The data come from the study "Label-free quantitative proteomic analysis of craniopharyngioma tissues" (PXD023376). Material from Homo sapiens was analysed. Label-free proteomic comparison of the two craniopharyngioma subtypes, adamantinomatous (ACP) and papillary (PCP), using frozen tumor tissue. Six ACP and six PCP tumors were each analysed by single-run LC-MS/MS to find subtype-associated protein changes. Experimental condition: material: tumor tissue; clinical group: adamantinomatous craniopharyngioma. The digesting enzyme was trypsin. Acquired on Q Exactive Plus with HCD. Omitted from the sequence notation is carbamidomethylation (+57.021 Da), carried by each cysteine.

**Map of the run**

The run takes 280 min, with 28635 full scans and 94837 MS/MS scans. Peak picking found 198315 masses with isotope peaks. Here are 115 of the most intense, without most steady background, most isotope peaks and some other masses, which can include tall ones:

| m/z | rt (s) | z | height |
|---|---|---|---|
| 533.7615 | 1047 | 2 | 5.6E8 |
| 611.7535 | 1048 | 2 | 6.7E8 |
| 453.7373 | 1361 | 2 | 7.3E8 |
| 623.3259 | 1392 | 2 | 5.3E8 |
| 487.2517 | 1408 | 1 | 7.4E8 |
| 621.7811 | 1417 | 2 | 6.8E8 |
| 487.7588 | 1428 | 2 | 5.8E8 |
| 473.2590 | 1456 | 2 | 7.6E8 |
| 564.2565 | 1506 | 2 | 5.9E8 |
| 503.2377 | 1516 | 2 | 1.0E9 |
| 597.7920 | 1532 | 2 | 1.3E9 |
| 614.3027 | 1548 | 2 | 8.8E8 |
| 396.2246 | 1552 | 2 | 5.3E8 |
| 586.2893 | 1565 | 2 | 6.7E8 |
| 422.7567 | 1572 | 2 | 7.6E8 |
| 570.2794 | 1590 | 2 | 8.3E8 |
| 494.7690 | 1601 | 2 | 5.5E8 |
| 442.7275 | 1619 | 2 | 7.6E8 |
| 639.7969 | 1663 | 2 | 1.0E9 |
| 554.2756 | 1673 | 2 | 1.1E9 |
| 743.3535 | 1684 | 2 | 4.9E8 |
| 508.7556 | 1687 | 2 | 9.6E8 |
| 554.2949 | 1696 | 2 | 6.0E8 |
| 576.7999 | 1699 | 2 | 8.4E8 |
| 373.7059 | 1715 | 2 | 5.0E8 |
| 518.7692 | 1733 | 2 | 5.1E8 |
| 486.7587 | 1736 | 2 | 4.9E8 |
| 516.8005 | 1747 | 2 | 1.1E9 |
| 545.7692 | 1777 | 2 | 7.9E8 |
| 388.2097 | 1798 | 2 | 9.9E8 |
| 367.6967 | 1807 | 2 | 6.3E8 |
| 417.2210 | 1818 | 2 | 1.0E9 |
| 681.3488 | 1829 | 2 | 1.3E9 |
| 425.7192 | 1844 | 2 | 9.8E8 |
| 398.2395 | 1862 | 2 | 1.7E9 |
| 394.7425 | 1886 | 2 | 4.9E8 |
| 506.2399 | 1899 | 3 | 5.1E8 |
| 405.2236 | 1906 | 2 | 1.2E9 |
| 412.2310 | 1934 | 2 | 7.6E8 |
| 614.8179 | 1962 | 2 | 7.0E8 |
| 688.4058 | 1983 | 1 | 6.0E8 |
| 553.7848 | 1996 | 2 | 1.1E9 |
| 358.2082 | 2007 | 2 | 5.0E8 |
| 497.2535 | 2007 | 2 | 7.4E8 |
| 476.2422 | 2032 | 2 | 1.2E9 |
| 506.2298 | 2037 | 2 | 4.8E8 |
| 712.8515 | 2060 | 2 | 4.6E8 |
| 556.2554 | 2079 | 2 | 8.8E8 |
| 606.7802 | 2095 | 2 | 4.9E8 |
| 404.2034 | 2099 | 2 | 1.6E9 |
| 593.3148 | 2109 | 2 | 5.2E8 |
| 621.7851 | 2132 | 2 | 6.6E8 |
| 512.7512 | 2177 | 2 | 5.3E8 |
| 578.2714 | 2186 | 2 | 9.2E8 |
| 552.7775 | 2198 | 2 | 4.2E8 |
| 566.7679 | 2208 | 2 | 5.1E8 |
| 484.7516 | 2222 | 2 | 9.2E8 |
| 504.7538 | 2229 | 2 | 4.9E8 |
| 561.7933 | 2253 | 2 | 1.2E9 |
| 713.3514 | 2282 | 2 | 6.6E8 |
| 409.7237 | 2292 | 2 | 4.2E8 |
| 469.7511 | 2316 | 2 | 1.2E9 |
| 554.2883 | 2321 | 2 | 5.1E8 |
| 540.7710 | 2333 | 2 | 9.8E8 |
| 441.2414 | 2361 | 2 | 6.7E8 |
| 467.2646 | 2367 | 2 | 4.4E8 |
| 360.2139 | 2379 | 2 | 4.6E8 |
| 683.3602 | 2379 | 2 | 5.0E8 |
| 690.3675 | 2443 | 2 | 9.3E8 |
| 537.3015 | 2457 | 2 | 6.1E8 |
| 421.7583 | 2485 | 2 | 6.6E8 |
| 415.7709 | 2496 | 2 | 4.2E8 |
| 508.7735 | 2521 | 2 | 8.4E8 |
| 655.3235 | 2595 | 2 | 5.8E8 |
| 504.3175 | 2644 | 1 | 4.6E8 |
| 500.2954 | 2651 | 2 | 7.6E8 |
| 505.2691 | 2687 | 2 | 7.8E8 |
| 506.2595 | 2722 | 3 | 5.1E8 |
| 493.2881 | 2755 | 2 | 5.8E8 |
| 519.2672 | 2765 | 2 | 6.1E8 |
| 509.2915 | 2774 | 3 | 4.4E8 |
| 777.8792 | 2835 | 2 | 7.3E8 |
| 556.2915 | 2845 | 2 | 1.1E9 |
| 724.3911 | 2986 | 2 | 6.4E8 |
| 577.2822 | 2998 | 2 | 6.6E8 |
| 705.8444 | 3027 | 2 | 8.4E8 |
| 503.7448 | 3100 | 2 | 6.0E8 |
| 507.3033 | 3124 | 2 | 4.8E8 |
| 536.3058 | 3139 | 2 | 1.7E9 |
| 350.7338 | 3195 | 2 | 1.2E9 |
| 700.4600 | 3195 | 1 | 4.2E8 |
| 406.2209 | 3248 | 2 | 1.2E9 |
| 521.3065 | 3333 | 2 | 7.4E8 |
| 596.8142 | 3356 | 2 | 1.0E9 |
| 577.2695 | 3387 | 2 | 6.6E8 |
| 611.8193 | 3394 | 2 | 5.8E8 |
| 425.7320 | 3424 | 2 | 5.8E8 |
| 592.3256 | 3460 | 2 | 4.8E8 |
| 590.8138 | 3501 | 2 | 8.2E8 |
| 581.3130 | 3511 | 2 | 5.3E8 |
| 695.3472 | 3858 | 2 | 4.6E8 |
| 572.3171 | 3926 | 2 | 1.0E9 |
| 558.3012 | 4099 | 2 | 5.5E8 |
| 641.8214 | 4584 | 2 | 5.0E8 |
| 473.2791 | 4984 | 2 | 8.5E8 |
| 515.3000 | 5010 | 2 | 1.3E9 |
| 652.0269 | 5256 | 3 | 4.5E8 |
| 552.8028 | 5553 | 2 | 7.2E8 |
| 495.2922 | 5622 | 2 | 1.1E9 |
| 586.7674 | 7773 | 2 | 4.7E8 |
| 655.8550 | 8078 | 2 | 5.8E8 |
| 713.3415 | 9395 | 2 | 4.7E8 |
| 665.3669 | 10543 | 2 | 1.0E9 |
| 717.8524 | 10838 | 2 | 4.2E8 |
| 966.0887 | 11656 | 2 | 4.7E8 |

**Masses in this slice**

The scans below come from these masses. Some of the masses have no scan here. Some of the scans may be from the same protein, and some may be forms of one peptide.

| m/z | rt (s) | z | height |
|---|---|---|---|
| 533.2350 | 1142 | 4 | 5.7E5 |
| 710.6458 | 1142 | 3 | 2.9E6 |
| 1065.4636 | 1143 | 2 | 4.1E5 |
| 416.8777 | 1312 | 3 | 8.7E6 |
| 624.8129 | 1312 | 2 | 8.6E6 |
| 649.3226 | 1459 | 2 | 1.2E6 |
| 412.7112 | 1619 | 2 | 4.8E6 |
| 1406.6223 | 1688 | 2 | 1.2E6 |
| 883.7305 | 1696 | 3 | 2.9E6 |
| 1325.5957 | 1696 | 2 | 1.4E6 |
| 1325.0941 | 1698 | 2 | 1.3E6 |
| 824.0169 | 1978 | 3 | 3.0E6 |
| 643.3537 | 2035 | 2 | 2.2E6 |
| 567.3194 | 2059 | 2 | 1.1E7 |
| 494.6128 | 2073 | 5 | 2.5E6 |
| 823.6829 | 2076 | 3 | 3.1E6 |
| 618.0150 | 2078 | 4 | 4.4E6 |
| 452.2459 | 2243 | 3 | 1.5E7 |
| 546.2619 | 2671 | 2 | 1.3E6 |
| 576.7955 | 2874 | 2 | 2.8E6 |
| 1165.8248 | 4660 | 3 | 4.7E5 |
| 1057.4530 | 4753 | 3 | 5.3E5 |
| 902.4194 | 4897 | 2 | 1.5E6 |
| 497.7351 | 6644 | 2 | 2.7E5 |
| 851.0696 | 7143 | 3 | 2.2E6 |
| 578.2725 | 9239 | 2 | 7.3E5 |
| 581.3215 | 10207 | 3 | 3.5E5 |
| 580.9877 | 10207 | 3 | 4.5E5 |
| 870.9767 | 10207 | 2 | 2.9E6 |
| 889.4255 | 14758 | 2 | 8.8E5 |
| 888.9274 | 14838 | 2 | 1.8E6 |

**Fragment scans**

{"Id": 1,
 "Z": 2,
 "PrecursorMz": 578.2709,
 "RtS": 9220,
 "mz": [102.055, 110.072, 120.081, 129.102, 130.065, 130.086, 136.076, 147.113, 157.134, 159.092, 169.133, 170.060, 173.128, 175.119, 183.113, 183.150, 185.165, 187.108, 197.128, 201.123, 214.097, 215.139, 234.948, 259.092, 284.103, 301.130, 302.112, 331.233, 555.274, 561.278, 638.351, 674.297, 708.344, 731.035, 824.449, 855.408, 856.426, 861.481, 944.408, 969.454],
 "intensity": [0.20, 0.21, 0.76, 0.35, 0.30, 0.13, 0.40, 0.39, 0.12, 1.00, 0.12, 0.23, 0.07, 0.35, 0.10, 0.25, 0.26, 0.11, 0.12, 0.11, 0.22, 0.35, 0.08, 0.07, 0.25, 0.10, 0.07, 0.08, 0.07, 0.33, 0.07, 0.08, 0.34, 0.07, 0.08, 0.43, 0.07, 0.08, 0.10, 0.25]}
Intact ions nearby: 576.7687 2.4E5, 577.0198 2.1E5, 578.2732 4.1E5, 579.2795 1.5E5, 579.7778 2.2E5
Fragment annotation: 175.119 y(1) | 561.278 y(4) | 708.344 y(5) | 855.408 y(6) | 969.454 y(7) | 301.130 b(2) | 284.103 b(2)-NH3 | 102.055 E immonium | 120.081 F immonium | 159.092 W immonium
Potential peptides:
1. WNFFAWER	99%

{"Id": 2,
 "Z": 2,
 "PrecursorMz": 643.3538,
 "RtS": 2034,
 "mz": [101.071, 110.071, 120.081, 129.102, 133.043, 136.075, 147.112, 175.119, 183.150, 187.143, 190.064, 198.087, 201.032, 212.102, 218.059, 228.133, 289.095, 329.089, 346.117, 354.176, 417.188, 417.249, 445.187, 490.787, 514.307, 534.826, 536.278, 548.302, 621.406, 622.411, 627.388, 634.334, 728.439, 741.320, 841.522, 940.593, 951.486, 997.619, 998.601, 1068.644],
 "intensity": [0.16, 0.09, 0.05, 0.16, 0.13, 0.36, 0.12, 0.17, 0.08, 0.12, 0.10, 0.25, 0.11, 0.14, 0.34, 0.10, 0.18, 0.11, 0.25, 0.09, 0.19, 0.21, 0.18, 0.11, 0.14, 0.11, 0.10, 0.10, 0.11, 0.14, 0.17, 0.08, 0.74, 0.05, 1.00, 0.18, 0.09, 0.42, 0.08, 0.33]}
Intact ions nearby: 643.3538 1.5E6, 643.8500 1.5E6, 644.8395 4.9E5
Fragment annotation: 147.112 y(1) | 417.249 y(3) | 997.619 y(8) | 289.095 b(2) | 417.188 b(3) | 129.102 y(1)-H2O | 101.071 a(1) | 133.043 C(cam) immonium
Potential peptides:
1. QCKPLLERNK	90%

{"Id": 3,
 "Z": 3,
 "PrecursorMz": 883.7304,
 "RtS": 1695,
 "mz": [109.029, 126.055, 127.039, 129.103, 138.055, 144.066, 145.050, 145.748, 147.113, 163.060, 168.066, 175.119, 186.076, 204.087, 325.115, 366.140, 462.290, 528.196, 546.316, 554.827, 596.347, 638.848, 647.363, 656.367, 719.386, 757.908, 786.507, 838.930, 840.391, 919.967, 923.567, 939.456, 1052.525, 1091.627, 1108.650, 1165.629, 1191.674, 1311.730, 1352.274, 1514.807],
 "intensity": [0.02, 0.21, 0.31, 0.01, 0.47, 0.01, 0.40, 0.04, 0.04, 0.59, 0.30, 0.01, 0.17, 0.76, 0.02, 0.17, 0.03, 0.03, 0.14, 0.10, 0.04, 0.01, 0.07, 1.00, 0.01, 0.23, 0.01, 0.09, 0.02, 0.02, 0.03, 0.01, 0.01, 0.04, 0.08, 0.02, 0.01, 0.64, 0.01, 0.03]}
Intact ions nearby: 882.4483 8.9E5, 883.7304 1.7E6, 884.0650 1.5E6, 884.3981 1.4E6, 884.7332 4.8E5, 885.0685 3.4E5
Fragment annotation: 147.113 y(1) | 786.507 y(8) | 923.567 y(9) | 462.290 y(9)^2 | 129.103 y(1)-H2O | 138.055 HexNAc fragment | 144.066 HexNAc fragment | 168.066 HexNAc-2H2O | 186.076 HexNAc-H2O | 204.087 HexNAc | 366.140 HexHexNAc | 528.196 Hex2HexNAc | 554.827 Y0^2 | 656.367 Y1^2 | 757.908 Y2^2 | 838.930 Y3^2 | 919.967 Y4^2 | 1108.650 Y0 | 1311.730 Y1 | 1514.807 Y2
Potential peptides:
1. AN[Glycan:HexNAc2Hex7]HSGAVVLLK	90%

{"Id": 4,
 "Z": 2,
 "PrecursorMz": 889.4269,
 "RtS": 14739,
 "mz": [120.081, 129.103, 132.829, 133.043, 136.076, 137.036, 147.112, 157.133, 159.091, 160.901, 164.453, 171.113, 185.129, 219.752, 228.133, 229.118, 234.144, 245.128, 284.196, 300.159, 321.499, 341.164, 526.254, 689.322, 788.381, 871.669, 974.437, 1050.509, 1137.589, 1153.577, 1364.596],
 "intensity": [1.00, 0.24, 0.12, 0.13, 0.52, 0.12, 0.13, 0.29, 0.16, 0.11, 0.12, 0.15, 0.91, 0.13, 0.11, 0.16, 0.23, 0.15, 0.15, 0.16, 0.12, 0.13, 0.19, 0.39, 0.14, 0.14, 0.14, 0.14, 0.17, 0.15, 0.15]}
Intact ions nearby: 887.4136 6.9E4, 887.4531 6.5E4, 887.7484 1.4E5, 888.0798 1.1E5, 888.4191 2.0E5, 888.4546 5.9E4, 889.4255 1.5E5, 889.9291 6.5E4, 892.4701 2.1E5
Fragment annotation: 147.112 y(1) | 234.144 y(2) | 526.254 y(4) | 689.322 y(5) | 788.381 y(6) | 1364.596 y(11) | 185.129 b(2) | 284.196 b(3) | 129.103 y(1)-H2O | 157.133 a(2) | 171.113 int AV | 229.118 int VE | 120.081 F immonium | 136.076 Y immonium | 159.091 W immonium
Potential peptides:
1. LAVEAGFDWVYYESK with an M+1 precursor	99%

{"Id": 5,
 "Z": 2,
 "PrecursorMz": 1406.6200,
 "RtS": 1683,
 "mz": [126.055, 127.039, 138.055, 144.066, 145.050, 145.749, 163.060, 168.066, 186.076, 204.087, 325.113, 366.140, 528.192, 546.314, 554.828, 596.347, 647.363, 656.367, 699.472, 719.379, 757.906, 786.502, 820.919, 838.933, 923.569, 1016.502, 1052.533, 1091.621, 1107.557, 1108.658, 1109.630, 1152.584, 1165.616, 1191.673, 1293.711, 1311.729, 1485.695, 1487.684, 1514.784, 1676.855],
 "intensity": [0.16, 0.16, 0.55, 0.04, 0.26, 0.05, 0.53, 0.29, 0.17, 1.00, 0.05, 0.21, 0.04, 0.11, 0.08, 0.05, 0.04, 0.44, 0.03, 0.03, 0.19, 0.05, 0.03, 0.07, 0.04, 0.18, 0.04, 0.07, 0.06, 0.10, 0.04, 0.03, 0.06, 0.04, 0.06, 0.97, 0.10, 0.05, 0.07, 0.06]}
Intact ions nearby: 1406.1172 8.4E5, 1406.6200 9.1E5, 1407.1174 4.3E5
Fragment annotation: 699.472 y(7) | 786.502 y(8) | 923.569 y(9) | 138.055 HexNAc fragment | 144.066 HexNAc fragment | 168.066 HexNAc-2H2O | 186.076 HexNAc-H2O | 204.087 HexNAc | 366.140 HexHexNAc | 528.192 Hex2HexNAc | 554.828 Y0^2 | 656.367 Y1^2 | 757.906 Y2^2 | 838.933 Y3^2 | 1108.658 Y0 | 1311.729 Y1 | 1514.784 Y2 | 1676.855 Y3
Potential peptides:
1. AN[Glycan:HexNAc2Hex8]HSGAVVLLK with an M+1 precursor	90%

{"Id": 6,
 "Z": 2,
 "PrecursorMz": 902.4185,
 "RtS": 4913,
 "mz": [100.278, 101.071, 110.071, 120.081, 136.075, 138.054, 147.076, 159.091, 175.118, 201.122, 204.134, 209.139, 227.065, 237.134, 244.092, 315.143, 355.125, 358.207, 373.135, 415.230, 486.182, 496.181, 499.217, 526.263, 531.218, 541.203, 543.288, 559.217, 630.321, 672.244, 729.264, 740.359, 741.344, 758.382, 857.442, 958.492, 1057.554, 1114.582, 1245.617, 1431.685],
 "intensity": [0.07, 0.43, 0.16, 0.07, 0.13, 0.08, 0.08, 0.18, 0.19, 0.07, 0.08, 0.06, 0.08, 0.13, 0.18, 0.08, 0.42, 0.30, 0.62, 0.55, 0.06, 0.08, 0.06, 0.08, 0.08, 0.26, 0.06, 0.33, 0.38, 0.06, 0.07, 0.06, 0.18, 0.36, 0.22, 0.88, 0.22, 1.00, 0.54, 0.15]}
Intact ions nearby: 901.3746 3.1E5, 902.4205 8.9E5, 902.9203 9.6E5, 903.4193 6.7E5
Fragment annotation: 204.134 y(2) | 358.207 y(4) | 415.230 y(5) | 543.288 y(6) | 630.321 y(7) | 758.382 y(8) | 857.442 y(9) | 958.492 y(10) | 1057.554 y(11) | 1114.582 y(12) | 1245.617 y(13) | 1431.685 y(14) | 373.135 b(3) | 559.217 b(4) | 526.263 y(6)-NH3 | 740.359 y(8)-H2O | 741.344 y(8)-NH3 | 227.065 b(2)-H2O | 355.125 b(3)-H2O | 541.203 b(4)-H2O | 672.244 b(5)-H2O | 729.264 b(6)-H2O | 531.218 a(4) | 201.122 int VT | 244.092 int DQ | 315.143 int QW | 101.071 Q immonium | 159.091 W immonium
Potential peptides:
1. EDQWMGVTVQSQGPGGK	99%

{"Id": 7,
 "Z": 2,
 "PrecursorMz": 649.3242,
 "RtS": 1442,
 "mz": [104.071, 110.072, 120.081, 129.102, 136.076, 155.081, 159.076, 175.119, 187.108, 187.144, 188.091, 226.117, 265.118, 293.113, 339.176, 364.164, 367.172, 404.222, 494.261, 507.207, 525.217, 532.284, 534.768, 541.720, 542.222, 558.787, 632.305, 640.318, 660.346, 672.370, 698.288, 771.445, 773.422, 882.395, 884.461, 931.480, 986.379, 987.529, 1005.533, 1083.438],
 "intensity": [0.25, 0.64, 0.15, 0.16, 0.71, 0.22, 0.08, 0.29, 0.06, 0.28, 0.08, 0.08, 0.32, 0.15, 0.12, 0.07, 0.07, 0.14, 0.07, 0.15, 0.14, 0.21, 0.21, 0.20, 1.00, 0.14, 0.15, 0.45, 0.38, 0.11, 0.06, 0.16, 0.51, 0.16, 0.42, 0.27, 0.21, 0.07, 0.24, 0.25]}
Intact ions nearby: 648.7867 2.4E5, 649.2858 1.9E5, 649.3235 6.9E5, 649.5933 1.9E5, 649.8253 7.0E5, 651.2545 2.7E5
Fragment annotation: 175.119 y(1) | 672.370 y(6) | 771.445 y(7) | 931.480 y(8) | 534.768 y(9)^2 | 159.076 b(2) | 367.172 b(4) | 339.176 a(4) | 640.318 precursor-H2O^2 | 110.072 H immonium
Potential peptides:
1. SAAHCVANVNVR	99%

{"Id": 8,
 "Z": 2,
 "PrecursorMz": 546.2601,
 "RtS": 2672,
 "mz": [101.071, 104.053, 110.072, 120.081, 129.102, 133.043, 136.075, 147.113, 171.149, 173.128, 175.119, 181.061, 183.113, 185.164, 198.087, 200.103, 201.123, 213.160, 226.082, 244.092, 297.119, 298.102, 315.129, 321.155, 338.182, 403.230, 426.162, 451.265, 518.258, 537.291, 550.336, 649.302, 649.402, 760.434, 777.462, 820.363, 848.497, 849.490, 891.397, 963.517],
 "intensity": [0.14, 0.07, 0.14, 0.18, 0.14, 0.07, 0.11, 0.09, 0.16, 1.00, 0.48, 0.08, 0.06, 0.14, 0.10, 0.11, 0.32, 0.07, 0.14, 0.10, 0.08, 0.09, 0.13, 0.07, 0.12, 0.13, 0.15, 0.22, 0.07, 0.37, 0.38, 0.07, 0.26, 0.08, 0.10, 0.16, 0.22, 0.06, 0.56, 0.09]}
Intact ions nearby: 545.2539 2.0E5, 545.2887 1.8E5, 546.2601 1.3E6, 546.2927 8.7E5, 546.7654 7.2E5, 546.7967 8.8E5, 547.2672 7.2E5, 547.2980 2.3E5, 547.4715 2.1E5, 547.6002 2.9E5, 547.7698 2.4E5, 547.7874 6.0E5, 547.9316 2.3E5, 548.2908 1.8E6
Fragment annotation: 175.119 y(1) | 403.230 y(3) | 518.258 y(4) | 649.302 y(5) | 820.363 y(7) | 891.397 y(8) | 201.123 b(2) | 183.113 b(2)-H2O | 173.128 a(2) | 104.053 M immonium
Potential peptides:
1. SIAGNMDLDR	99%

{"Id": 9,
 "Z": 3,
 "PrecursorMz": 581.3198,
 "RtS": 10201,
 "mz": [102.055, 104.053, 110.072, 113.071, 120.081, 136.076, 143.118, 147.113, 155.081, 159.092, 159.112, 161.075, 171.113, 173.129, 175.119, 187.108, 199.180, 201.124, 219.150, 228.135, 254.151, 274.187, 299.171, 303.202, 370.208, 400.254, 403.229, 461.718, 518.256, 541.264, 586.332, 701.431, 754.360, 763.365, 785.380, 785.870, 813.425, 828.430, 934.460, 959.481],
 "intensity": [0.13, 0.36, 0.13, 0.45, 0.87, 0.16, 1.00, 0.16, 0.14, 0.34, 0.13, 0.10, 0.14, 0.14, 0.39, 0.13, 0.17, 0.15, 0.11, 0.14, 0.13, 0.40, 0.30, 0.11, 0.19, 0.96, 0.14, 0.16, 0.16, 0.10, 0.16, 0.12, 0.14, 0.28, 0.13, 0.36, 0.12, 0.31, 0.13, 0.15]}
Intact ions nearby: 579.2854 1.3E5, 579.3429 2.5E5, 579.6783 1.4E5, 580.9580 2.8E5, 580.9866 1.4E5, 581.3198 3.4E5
Fragment annotation: 147.113 y(1) | 303.202 y(3) | 400.254 y(4) | 586.332 y(5) | 828.430 y(7) | 959.481 y(8) | 228.135 b(2) | 299.171 b(3) | 254.151 int PGV | 370.208 int NALA | 104.053 M immonium | 159.092 W immonium
Potential peptides:
1. LNALAISVMNQWPGVK with an M+1 precursor	99%

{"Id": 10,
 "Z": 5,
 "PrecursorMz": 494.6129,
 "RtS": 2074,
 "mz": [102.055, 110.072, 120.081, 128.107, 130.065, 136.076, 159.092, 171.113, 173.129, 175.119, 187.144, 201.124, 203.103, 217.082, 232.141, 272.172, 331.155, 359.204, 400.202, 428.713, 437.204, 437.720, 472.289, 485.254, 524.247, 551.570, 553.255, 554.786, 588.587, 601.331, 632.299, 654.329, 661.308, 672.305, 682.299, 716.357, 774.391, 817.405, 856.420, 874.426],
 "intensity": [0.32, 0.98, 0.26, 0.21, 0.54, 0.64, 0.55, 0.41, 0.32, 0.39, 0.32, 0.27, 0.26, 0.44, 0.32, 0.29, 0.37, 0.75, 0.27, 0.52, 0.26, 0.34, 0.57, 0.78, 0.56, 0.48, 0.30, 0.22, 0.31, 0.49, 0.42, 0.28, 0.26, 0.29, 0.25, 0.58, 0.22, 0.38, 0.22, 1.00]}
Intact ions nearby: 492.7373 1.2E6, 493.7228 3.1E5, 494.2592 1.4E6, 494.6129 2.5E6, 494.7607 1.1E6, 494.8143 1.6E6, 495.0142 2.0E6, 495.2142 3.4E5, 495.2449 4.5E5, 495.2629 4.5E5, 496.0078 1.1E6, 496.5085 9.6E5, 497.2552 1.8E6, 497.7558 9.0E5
Fragment annotation: 175.119 y(1) | 232.141 y(2) | 524.247 y(4) | 661.308 y(5) | 331.155 y(5)^2 | 774.391 y(6) | 672.305 y(11)^2 | 551.570 y(14)^3 | 201.124 b(2) | 173.129 a(2) | 102.055 E immonium | 110.072 H immonium | 136.076 Y immonium | 159.092 W immonium
Potential peptides:
1. VTEGWDEDGHHSEESLHYEGR	90%
Probably mixed in: LGTDEISPR (2+), giving 171.113 b(2) | 272.172 y(2) | 359.204 y(3) | 472.289 y(4) | 601.331 y(5) | 716.357 y(6) | 817.405 y(7) | 874.426 y(8)

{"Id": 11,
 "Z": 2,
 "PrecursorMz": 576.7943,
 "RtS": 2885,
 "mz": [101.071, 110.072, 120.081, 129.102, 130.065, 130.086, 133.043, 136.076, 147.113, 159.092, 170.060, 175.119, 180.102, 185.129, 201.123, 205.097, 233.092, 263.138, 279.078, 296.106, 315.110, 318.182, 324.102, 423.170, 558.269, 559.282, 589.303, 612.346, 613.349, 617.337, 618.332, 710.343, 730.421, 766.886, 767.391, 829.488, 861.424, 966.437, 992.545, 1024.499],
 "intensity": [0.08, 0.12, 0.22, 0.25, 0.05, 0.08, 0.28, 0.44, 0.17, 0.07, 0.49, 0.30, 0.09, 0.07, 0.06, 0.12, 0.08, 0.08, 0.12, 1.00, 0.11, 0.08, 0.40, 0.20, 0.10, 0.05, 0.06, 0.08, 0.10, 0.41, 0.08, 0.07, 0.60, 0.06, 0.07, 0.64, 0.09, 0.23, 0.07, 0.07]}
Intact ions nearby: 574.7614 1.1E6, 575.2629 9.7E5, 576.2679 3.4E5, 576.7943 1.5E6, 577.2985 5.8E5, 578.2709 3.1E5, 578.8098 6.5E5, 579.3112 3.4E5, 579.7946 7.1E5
Fragment annotation: 175.119 y(1) | 617.337 y(5) | 730.421 y(6) | 829.488 y(7) | 992.545 y(8) | 324.102 b(2) | 423.170 b(3) | 133.043 a(1) | 296.106 a(2) | 201.123 int LS | 263.138 int YV | 101.071 Q immonium | 136.076 Y immonium
Potential peptides:
1. CYVLSQNLR	99%

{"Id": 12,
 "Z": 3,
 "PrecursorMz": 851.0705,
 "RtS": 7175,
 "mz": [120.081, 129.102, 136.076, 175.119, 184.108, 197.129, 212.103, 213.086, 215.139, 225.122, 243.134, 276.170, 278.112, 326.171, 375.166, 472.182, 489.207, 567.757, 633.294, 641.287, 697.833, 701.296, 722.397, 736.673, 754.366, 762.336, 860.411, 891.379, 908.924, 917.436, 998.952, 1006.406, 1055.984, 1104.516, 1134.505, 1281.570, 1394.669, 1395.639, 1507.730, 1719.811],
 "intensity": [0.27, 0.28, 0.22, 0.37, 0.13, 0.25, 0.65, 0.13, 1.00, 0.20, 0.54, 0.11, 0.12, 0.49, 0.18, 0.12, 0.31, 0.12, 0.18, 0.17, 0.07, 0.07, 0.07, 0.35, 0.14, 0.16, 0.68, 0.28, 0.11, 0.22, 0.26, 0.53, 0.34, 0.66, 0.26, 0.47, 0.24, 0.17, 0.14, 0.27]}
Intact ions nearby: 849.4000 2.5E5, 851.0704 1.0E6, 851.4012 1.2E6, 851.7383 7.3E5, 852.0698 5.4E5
Fragment annotation: 175.119 y(1) | 633.294 y(6) | 762.336 y(7) | 891.379 y(8) | 1006.406 y(9) | 1134.505 y(10) | 567.757 y(10)^2 | 1281.570 y(11) | 641.287 y(11)^2 | 1394.669 y(12) | 697.833 y(12)^2 | 1507.730 y(13) | 754.366 y(13)^2 | 1719.811 y(15) | 860.411 y(15)^2 | 917.436 y(16)^2 | 998.952 y(17)^2 | 1055.984 y(18)^2 | 1104.516 y(19)^2 | 736.673 y(19)^3 | 243.134 b(2) | 908.924 y(16)-NH3^2 | 225.122 b(2)-H2O | 326.171 b(3)-H2O | 215.139 a(2) | 184.108 int PN-CO | 212.103 int PN | 213.086 int PD | 276.170 int FK | 278.112 int NY | 375.166 int PNY | 489.207 int PNYN | 120.081 F immonium | 136.076 Y immonium
Potential peptides:
1. ELTPNYNPDIIFKDEENTGADR	99%

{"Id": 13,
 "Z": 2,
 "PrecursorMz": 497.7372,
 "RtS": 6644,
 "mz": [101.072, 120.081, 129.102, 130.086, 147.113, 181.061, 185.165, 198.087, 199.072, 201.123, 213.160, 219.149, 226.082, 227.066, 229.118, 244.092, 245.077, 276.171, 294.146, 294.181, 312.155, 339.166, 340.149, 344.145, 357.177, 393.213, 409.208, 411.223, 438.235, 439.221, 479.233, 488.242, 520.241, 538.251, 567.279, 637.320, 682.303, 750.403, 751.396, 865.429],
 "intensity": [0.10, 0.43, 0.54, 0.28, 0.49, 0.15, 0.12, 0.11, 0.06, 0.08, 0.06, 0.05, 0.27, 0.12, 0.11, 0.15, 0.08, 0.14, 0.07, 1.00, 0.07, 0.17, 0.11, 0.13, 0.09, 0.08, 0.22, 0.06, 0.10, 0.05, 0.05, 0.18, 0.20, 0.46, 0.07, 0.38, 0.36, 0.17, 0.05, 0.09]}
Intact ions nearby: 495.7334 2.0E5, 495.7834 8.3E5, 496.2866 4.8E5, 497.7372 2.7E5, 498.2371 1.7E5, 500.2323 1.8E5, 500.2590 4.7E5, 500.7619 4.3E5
Fragment annotation: 147.113 y(1) | 294.181 y(2) | 409.208 y(3) | 538.251 y(4) | 637.320 y(5) | 750.403 y(6) | 865.429 y(7) | 245.077 b(2) | 129.102 y(1)-H2O | 130.086 y(1)-NH3 | 276.171 y(2)-H2O | 520.241 y(4)-H2O | 227.066 b(2)-H2O | 340.149 b(3)-H2O | 439.221 b(4)-H2O | 185.165 int LV-CO | 201.123 int DL-CO | 213.160 int LV | 229.118 int DL | 344.145 int VED | 120.081 F immonium
Potential peptides:
1. EDLVEDFK	99%

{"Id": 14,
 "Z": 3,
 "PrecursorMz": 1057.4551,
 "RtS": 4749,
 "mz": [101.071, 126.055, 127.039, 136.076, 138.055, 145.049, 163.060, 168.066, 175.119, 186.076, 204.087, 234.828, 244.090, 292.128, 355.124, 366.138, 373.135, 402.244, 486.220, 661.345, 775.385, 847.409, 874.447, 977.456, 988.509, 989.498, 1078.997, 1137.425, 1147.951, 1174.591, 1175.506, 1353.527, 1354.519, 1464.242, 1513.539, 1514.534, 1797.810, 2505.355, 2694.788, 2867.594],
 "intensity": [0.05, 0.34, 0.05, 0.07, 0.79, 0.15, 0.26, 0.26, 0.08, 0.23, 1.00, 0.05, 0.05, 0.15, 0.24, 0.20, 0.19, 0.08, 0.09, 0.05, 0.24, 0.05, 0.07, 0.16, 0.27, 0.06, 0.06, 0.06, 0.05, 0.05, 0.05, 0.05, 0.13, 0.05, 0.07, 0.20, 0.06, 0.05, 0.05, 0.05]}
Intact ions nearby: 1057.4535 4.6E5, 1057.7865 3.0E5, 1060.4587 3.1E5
Fragment annotation: 175.119 y(1) | 402.244 y(3) | 661.345 y(5) | 775.385 y(6) | 874.447 y(7) | 988.509 y(8) | 1174.591 y(10) | 292.128 b(2) | 138.055 HexNAc fragment | 168.066 HexNAc-2H2O | 186.076 HexNAc-H2O | 204.087 HexNAc | 366.138 HexHexNAc | 977.456 Y0^2 | 1078.997 Y1^2 | 101.071 Q immonium | 136.076 Y immonium
Potential peptides:
1. YQTLN[Glycan:HexNAc2Hex5]CSVNVNCVNIR	90%

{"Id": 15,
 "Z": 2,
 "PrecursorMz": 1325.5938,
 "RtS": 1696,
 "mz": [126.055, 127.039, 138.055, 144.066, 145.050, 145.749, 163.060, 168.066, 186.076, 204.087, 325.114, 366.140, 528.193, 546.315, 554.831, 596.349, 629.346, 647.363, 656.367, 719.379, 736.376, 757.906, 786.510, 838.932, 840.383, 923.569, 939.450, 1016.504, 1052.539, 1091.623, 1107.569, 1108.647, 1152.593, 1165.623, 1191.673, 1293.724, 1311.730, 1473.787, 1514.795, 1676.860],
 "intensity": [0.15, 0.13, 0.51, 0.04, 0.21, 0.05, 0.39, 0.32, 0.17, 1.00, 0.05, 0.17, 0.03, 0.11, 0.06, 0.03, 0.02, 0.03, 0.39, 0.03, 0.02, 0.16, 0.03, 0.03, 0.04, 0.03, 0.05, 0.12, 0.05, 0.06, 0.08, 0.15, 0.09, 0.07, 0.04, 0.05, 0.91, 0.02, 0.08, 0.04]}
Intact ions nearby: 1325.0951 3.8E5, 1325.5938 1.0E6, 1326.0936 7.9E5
Fragment annotation: 786.510 y(8) | 923.569 y(9) | 736.376 b(8) | 138.055 HexNAc fragment | 144.066 HexNAc fragment | 168.066 HexNAc-2H2O | 186.076 HexNAc-H2O | 204.087 HexNAc | 366.140 HexHexNAc | 528.193 Hex2HexNAc | 554.831 Y0^2 | 656.367 Y1^2 | 757.906 Y2^2 | 838.932 Y3^2 | 1108.647 Y0 | 1311.730 Y1 | 1514.795 Y2 | 1676.860 Y3
Potential peptides:
1. AN[Glycan:HexNAc2Hex7]HSGAVVLLK with an M+1 precursor	90%

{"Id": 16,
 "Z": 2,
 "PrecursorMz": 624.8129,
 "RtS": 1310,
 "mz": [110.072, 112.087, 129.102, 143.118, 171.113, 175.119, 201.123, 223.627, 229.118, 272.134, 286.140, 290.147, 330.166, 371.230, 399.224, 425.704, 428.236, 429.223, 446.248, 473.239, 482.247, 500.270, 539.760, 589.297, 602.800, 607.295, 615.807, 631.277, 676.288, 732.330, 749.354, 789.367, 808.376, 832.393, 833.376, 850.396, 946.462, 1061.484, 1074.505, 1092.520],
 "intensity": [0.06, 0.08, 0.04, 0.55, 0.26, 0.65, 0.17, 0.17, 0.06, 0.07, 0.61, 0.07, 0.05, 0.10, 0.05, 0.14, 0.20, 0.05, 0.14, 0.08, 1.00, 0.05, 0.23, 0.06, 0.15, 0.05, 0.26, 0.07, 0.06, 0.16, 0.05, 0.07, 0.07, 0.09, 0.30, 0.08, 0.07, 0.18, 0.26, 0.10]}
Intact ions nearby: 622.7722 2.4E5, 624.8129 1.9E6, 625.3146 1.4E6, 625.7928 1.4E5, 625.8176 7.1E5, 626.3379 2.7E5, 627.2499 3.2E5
Fragment annotation: 175.119 y(1) | 290.147 y(2) | 446.248 y(3) | 749.354 y(6) | 850.396 y(7) | 425.704 y(7)^2 | 482.247 y(8)^2 | 539.760 y(9)^2 | 589.297 y(10)^2 | 171.113 b(2) | 286.140 b(3) | 399.224 b(4) | 500.270 b(5) | 1074.505 b(10) | 272.134 y(2)-H2O | 428.236 y(3)-H2O | 429.223 y(3)-NH3 | 631.277 y(5)-NH3 | 732.330 y(6)-NH3 | 832.393 y(7)-H2O | 833.376 y(7)-NH3 | 946.462 y(8)-NH3 | 473.239 y(8)-H2O^2 | 1061.484 y(9)-NH3 | 143.118 a(2) | 371.230 a(4) | 615.807 precursor-H2O^2 | 201.123 int DI-CO | 229.118 int DI | 330.166 int DIT | 112.087 R-NH3 immonium
Potential peptides:
1. AVDITTSDRDR	99%

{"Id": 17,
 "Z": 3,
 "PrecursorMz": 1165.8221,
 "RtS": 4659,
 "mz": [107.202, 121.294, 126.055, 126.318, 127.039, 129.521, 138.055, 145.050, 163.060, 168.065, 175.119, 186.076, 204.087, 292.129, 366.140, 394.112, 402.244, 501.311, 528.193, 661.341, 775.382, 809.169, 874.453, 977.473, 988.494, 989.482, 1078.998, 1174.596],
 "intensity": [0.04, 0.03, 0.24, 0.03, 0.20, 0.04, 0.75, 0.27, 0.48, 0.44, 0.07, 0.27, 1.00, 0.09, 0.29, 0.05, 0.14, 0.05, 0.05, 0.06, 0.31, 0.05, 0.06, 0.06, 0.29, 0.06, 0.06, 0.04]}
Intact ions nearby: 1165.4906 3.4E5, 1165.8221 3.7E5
Fragment annotation: 175.119 y(1) | 402.244 y(3) | 501.311 y(4) | 661.341 y(5) | 775.382 y(6) | 874.453 y(7) | 988.494 y(8) | 1174.596 y(10) | 292.129 b(2) | 138.055 HexNAc fragment | 168.065 HexNAc-2H2O | 186.076 HexNAc-H2O | 204.087 HexNAc | 366.140 HexHexNAc | 528.193 Hex2HexNAc | 977.473 Y0^2 | 1078.998 Y1^2
Potential peptides:
1. YQTLN[Glycan:HexNAc2Hex7]CSVNVNCVNIR with an M+1 precursor	90%

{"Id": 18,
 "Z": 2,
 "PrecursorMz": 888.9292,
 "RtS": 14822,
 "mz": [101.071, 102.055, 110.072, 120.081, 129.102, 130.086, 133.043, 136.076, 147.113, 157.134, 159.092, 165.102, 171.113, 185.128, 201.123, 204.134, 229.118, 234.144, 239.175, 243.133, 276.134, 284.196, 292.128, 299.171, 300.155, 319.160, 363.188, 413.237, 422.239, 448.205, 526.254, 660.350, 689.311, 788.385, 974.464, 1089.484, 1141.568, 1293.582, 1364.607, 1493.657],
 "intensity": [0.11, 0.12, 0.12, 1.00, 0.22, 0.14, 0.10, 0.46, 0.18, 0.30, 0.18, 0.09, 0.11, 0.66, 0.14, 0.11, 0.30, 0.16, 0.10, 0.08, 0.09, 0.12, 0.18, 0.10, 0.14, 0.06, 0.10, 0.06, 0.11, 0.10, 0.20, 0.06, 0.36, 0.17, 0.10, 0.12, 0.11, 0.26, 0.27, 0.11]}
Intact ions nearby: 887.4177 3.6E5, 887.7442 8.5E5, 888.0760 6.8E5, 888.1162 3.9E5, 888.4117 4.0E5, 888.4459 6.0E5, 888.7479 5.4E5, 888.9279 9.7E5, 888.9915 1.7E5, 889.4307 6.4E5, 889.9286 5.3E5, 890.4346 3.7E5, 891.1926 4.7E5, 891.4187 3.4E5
Fragment annotation: 147.113 y(1) | 234.144 y(2) | 363.188 y(3) | 526.254 y(4) | 689.311 y(5) | 788.385 y(6) | 974.464 y(7) | 1089.484 y(8) | 1293.582 y(10) | 1364.607 y(11) | 1493.657 y(12) | 185.128 b(2) | 284.196 b(3) | 413.237 b(4) | 129.102 y(1)-H2O | 130.086 y(1)-NH3 | 157.134 a(2) | 171.113 int AV | 201.123 int VE-CO | 229.118 int VE | 276.134 int AGF | 300.155 int AVE | 102.055 E immonium | 120.081 F immonium | 136.076 Y immonium | 159.092 W immonium
Potential peptides:
1. LAVEAGFDWVYYESK	99%

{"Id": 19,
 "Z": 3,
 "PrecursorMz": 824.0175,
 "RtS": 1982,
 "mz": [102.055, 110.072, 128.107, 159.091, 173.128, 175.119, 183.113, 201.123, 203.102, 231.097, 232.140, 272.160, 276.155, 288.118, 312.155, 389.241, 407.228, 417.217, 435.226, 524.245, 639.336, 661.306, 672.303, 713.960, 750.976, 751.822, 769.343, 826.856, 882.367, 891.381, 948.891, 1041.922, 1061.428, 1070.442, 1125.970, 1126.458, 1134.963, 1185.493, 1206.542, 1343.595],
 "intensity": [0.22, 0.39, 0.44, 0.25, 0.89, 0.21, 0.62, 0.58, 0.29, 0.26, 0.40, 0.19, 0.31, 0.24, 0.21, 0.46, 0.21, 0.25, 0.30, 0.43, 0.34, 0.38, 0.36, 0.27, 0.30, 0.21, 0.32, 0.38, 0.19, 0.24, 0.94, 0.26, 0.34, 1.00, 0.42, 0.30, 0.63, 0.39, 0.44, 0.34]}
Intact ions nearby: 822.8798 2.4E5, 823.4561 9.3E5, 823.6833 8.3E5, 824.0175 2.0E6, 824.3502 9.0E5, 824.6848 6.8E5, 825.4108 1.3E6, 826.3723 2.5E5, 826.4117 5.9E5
Fragment annotation: 175.119 y(1) | 232.140 y(2) | 524.245 y(4) | 661.306 y(5) | 1206.542 y(10) | 1343.595 y(11) | 672.303 y(11)^2 | 769.343 y(13)^2 | 826.856 y(14)^2 | 891.381 y(15)^2 | 948.891 y(16)^2 | 1041.922 y(17)^2 | 1070.442 y(18)^2 | 713.960 y(18)^3 | 1134.963 y(19)^2 | 1185.493 y(20)^2 | 201.123 b(2) | 1126.458 b(10) | 882.367 y(15)-H2O^2 | 1061.428 y(18)-H2O^2 | 1125.970 y(19)-H2O^2 | 183.113 b(2)-H2O | 312.155 b(3)-H2O | 173.128 a(2) | 203.102 int TE-CO | 231.097 int TE | 288.118 int TEG | 102.055 E immonium | 110.072 H immonium | 159.091 W immonium
Potential peptides:
1. VTEGWDEDGHHSEESLHYEGR with an M+1 precursor	99%

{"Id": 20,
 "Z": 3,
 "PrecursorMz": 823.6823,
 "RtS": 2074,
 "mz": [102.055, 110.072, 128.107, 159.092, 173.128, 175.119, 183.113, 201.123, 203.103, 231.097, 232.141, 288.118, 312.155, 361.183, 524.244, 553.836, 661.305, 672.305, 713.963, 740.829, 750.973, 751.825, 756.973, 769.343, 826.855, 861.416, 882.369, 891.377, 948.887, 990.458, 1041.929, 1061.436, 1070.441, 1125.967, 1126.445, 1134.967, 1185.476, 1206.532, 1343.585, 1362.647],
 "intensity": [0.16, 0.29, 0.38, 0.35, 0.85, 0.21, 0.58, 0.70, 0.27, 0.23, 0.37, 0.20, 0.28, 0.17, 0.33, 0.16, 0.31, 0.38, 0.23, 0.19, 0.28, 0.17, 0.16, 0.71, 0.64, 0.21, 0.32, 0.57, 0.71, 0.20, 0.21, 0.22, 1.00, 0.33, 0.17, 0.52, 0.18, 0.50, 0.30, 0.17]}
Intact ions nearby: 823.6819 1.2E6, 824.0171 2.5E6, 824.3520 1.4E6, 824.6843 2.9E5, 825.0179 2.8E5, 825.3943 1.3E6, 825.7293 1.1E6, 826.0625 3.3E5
The same neutral mass as scan 10, at another charge and at about the same time. Recurring here: that scan's b(2), y(1), y(2), y(4), y(5) and y(11)^2.
Fragment annotation: 175.119 y(1) | 232.141 y(2) | 361.183 y(3) | 524.244 y(4) | 661.305 y(5) | 861.416 y(7) | 990.458 y(8) | 1206.532 y(10) | 1343.585 y(11) | 672.305 y(11)^2 | 740.829 y(12)^2 | 769.343 y(13)^2 | 826.855 y(14)^2 | 891.377 y(15)^2 | 948.887 y(16)^2 | 1041.929 y(17)^2 | 1070.441 y(18)^2 | 713.963 y(18)^3 | 1134.967 y(19)^2 | 756.973 y(19)^3 | 1185.476 y(20)^2 | 201.123 b(2) | 1126.445 b(10) | 882.369 y(15)-H2O^2 | 1061.436 y(18)-H2O^2 | 1125.967 y(19)-H2O^2 | 183.113 b(2)-H2O | 312.155 b(3)-H2O | 173.128 a(2) | 203.103 int TE-CO | 231.097 int TE | 288.118 int TEG | 102.055 E immonium | 110.072 H immonium | 159.092 W immonium
Potential peptides:
1. VTEGWDEDGHHSEESLHYEGR	99%

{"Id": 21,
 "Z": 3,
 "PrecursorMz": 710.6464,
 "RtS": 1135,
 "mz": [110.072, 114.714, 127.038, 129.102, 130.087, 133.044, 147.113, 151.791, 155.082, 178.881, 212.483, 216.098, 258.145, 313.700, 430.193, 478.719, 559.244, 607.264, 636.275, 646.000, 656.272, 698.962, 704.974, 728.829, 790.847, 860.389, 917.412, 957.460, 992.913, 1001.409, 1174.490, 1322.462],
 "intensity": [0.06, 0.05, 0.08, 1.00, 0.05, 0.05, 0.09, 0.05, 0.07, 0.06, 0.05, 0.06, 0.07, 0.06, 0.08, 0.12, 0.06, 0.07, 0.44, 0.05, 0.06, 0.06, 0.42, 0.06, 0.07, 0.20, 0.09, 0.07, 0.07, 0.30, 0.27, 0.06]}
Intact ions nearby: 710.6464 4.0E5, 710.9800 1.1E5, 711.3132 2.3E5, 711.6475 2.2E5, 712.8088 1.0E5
Fragment annotation: 147.113 y(1) | 860.389 y(7) | 917.412 y(8) | 1174.490 y(10) | 636.275 y(11)^2 | 728.829 y(13)^2 | 1001.409 y(18)^2 | 430.193 b(4) | 559.244 b(5) | 478.719 b(9)^2 | 607.264 b(11)^2 | 790.847 b(15)^2 | 129.102 y(1)-H2O | 130.087 y(1)-NH3 | 258.145 y(2)-H2O | 656.272 y(12)-NH3^2 | 992.913 y(18)-NH3^2 | 704.974 precursor-NH3^3 | 155.082 int GP | 133.044 C(cam) immonium
Potential peptides:
1. KGEDEDKGPPCGPVNCNEK	99%

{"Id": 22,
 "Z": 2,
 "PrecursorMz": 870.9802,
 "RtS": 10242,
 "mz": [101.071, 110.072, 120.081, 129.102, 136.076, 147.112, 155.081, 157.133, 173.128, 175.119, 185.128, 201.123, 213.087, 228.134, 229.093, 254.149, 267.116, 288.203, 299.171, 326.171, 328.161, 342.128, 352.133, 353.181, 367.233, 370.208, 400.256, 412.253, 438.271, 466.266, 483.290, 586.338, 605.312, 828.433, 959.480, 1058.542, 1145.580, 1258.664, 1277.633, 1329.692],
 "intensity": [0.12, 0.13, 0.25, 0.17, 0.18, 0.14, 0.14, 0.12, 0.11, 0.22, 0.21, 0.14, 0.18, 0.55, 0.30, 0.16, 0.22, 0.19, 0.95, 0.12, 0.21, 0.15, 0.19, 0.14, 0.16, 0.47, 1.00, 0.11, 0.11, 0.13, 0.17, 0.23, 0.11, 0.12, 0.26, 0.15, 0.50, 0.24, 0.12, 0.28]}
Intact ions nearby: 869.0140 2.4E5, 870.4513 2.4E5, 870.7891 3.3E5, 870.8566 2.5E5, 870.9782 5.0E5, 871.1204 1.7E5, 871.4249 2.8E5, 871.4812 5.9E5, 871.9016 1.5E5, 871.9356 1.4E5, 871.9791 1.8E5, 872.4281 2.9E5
Fragment annotation: 147.112 y(1) | 400.256 y(4) | 586.338 y(5) | 828.433 y(7) | 959.480 y(8) | 1058.542 y(9) | 1145.580 y(10) | 1258.664 y(11) | 1329.692 y(12) | 228.134 b(2) | 299.171 b(3) | 412.253 b(4) | 483.290 b(5) | 129.102 y(1)-H2O | 466.266 b(5)-NH3 | 155.081 int PG | 157.133 int AL-CO | 173.128 int IS-CO | 185.128 int AL | 201.123 int IS | 254.149 int PGV | 370.208 int NALA | 101.071 Q immonium
Potential peptides:
1. LNALAISVMNQWPGVK	99%

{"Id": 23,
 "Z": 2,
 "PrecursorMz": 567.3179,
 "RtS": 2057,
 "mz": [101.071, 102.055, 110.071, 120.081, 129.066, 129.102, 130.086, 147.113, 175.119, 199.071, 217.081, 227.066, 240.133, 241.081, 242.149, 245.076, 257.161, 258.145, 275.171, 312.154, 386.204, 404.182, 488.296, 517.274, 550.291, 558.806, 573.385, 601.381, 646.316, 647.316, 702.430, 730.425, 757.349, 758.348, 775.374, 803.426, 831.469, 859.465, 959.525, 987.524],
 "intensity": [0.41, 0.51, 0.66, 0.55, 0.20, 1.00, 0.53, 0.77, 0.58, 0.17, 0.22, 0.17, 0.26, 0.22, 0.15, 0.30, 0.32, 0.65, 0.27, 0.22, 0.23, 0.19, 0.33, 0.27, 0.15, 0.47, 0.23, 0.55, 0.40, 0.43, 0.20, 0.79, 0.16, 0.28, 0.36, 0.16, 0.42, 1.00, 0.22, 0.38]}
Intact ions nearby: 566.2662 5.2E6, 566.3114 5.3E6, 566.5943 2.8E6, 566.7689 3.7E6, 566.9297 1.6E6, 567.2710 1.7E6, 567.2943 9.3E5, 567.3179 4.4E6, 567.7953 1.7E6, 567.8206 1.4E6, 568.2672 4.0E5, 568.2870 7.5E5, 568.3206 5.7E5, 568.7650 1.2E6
Fragment annotation: 147.113 y(1) | 275.171 y(2) | 488.296 b(4) | 601.381 b(5) | 730.425 b(6) | 859.465 b(7) | 987.524 b(8) | 129.102 y(1)-H2O | 130.086 y(1)-NH3 | 257.161 y(2)-H2O | 258.145 y(2)-NH3 | 386.204 y(3)-H2O | 959.525 y(8)-H2O | 573.385 a(5) | 702.430 a(6) | 831.469 a(7) | 558.806 precursor-NH3^2 | 101.071 Q immonium | 102.055 E immonium | 120.081 F immonium
Potential peptides:
1. RAFLIEEQK	99%

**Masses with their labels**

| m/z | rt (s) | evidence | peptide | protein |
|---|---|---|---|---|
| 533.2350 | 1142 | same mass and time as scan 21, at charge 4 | KGEDEDKGPPCGPVNCNEK | PSME1 |
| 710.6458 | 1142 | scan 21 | KGEDEDKGPPCGPVNCNEK | PSME1 |
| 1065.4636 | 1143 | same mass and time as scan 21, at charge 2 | KGEDEDKGPPCGPVNCNEK | PSME1 |
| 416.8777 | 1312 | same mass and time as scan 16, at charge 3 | AVDITTSDRDR | SHH (or a close relative) |
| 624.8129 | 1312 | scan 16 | AVDITTSDRDR | SHH (or a close relative) |
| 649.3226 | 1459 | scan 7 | SAAHCVANVNVR | ELANE |
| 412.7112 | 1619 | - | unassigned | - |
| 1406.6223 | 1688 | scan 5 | AN[Glycan:HexNAc2Hex8]HSGAVVLLK with an M+1 precursor | ITGA6 |
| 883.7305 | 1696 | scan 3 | AN[Glycan:HexNAc2Hex7]HSGAVVLLK | ITGA6 |
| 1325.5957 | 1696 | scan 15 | AN[Glycan:HexNAc2Hex7]HSGAVVLLK with an M+1 precursor | ITGA6 |
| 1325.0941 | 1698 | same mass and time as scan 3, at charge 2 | AN[Glycan:HexNAc2Hex7]HSGAVVLLK | ITGA6 |
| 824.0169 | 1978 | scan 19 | VTEGWDEDGHHSEESLHYEGR with an M+1 precursor | SHH (or a close relative) |
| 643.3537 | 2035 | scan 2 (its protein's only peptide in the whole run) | QCKPLLERNK | JAKMIP2 (rests on one peptide) |
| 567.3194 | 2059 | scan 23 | RAFLIEEQK | RPL34 |
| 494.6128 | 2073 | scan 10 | VTEGWDEDGHHSEESLHYEGR | SHH (or a close relative) |
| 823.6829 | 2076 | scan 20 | VTEGWDEDGHHSEESLHYEGR | SHH (or a close relative) |
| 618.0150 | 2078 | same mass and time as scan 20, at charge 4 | VTEGWDEDGHHSEESLHYEGR | SHH (or a close relative) |
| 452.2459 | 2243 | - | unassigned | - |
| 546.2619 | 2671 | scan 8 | SIAGNMDLDR | ITGA6 |
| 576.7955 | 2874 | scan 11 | CYVLSQNLR | ITGA6 |
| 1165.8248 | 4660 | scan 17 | YQTLN[Glycan:HexNAc2Hex7]CSVNVNCVNIR with an M+1 precursor | ITGA6 |
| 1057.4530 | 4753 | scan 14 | YQTLN[Glycan:HexNAc2Hex5]CSVNVNCVNIR | ITGA6 |
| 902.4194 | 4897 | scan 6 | EDQWMGVTVQSQGPGGK | ITGA6 |
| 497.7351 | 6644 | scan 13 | EDLVEDFK | KRT3 (or a close relative) |
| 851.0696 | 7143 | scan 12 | ELTPNYNPDIIFKDEENTGADR | SHH (or a close relative) |
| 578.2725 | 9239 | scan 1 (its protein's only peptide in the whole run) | WNFFAWER | ENAM (rests on one peptide) |
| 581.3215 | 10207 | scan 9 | LNALAISVMNQWPGVK with an M+1 precursor | SHH |
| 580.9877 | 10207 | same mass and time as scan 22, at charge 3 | LNALAISVMNQWPGVK | SHH |
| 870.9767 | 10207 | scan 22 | LNALAISVMNQWPGVK | SHH |
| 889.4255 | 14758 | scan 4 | LAVEAGFDWVYYESK with an M+1 precursor | SHH (or a close relative) |
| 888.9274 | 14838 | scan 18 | LAVEAGFDWVYYESK | SHH (or a close relative) |

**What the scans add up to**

- Scans 3, 5, 6, 8, 11, 14, 15 and 17: 5 peptides of Integrin alpha-6 (ITGA6, P23229). These scans cover residues 111-127, 154-162, 322-332, 474-483 and 962-977 of its 1130 residues.
- Scans 4, 9, 10, 12, 16, 18, 19, 20 and 22: 5 peptides of Sonic hedgehog protein (SHH, Q15465). These scans cover residues 75-96, 106-121, 124-155 and 164-178 of its 462 residues. 4 of the peptides could also come from a close relative.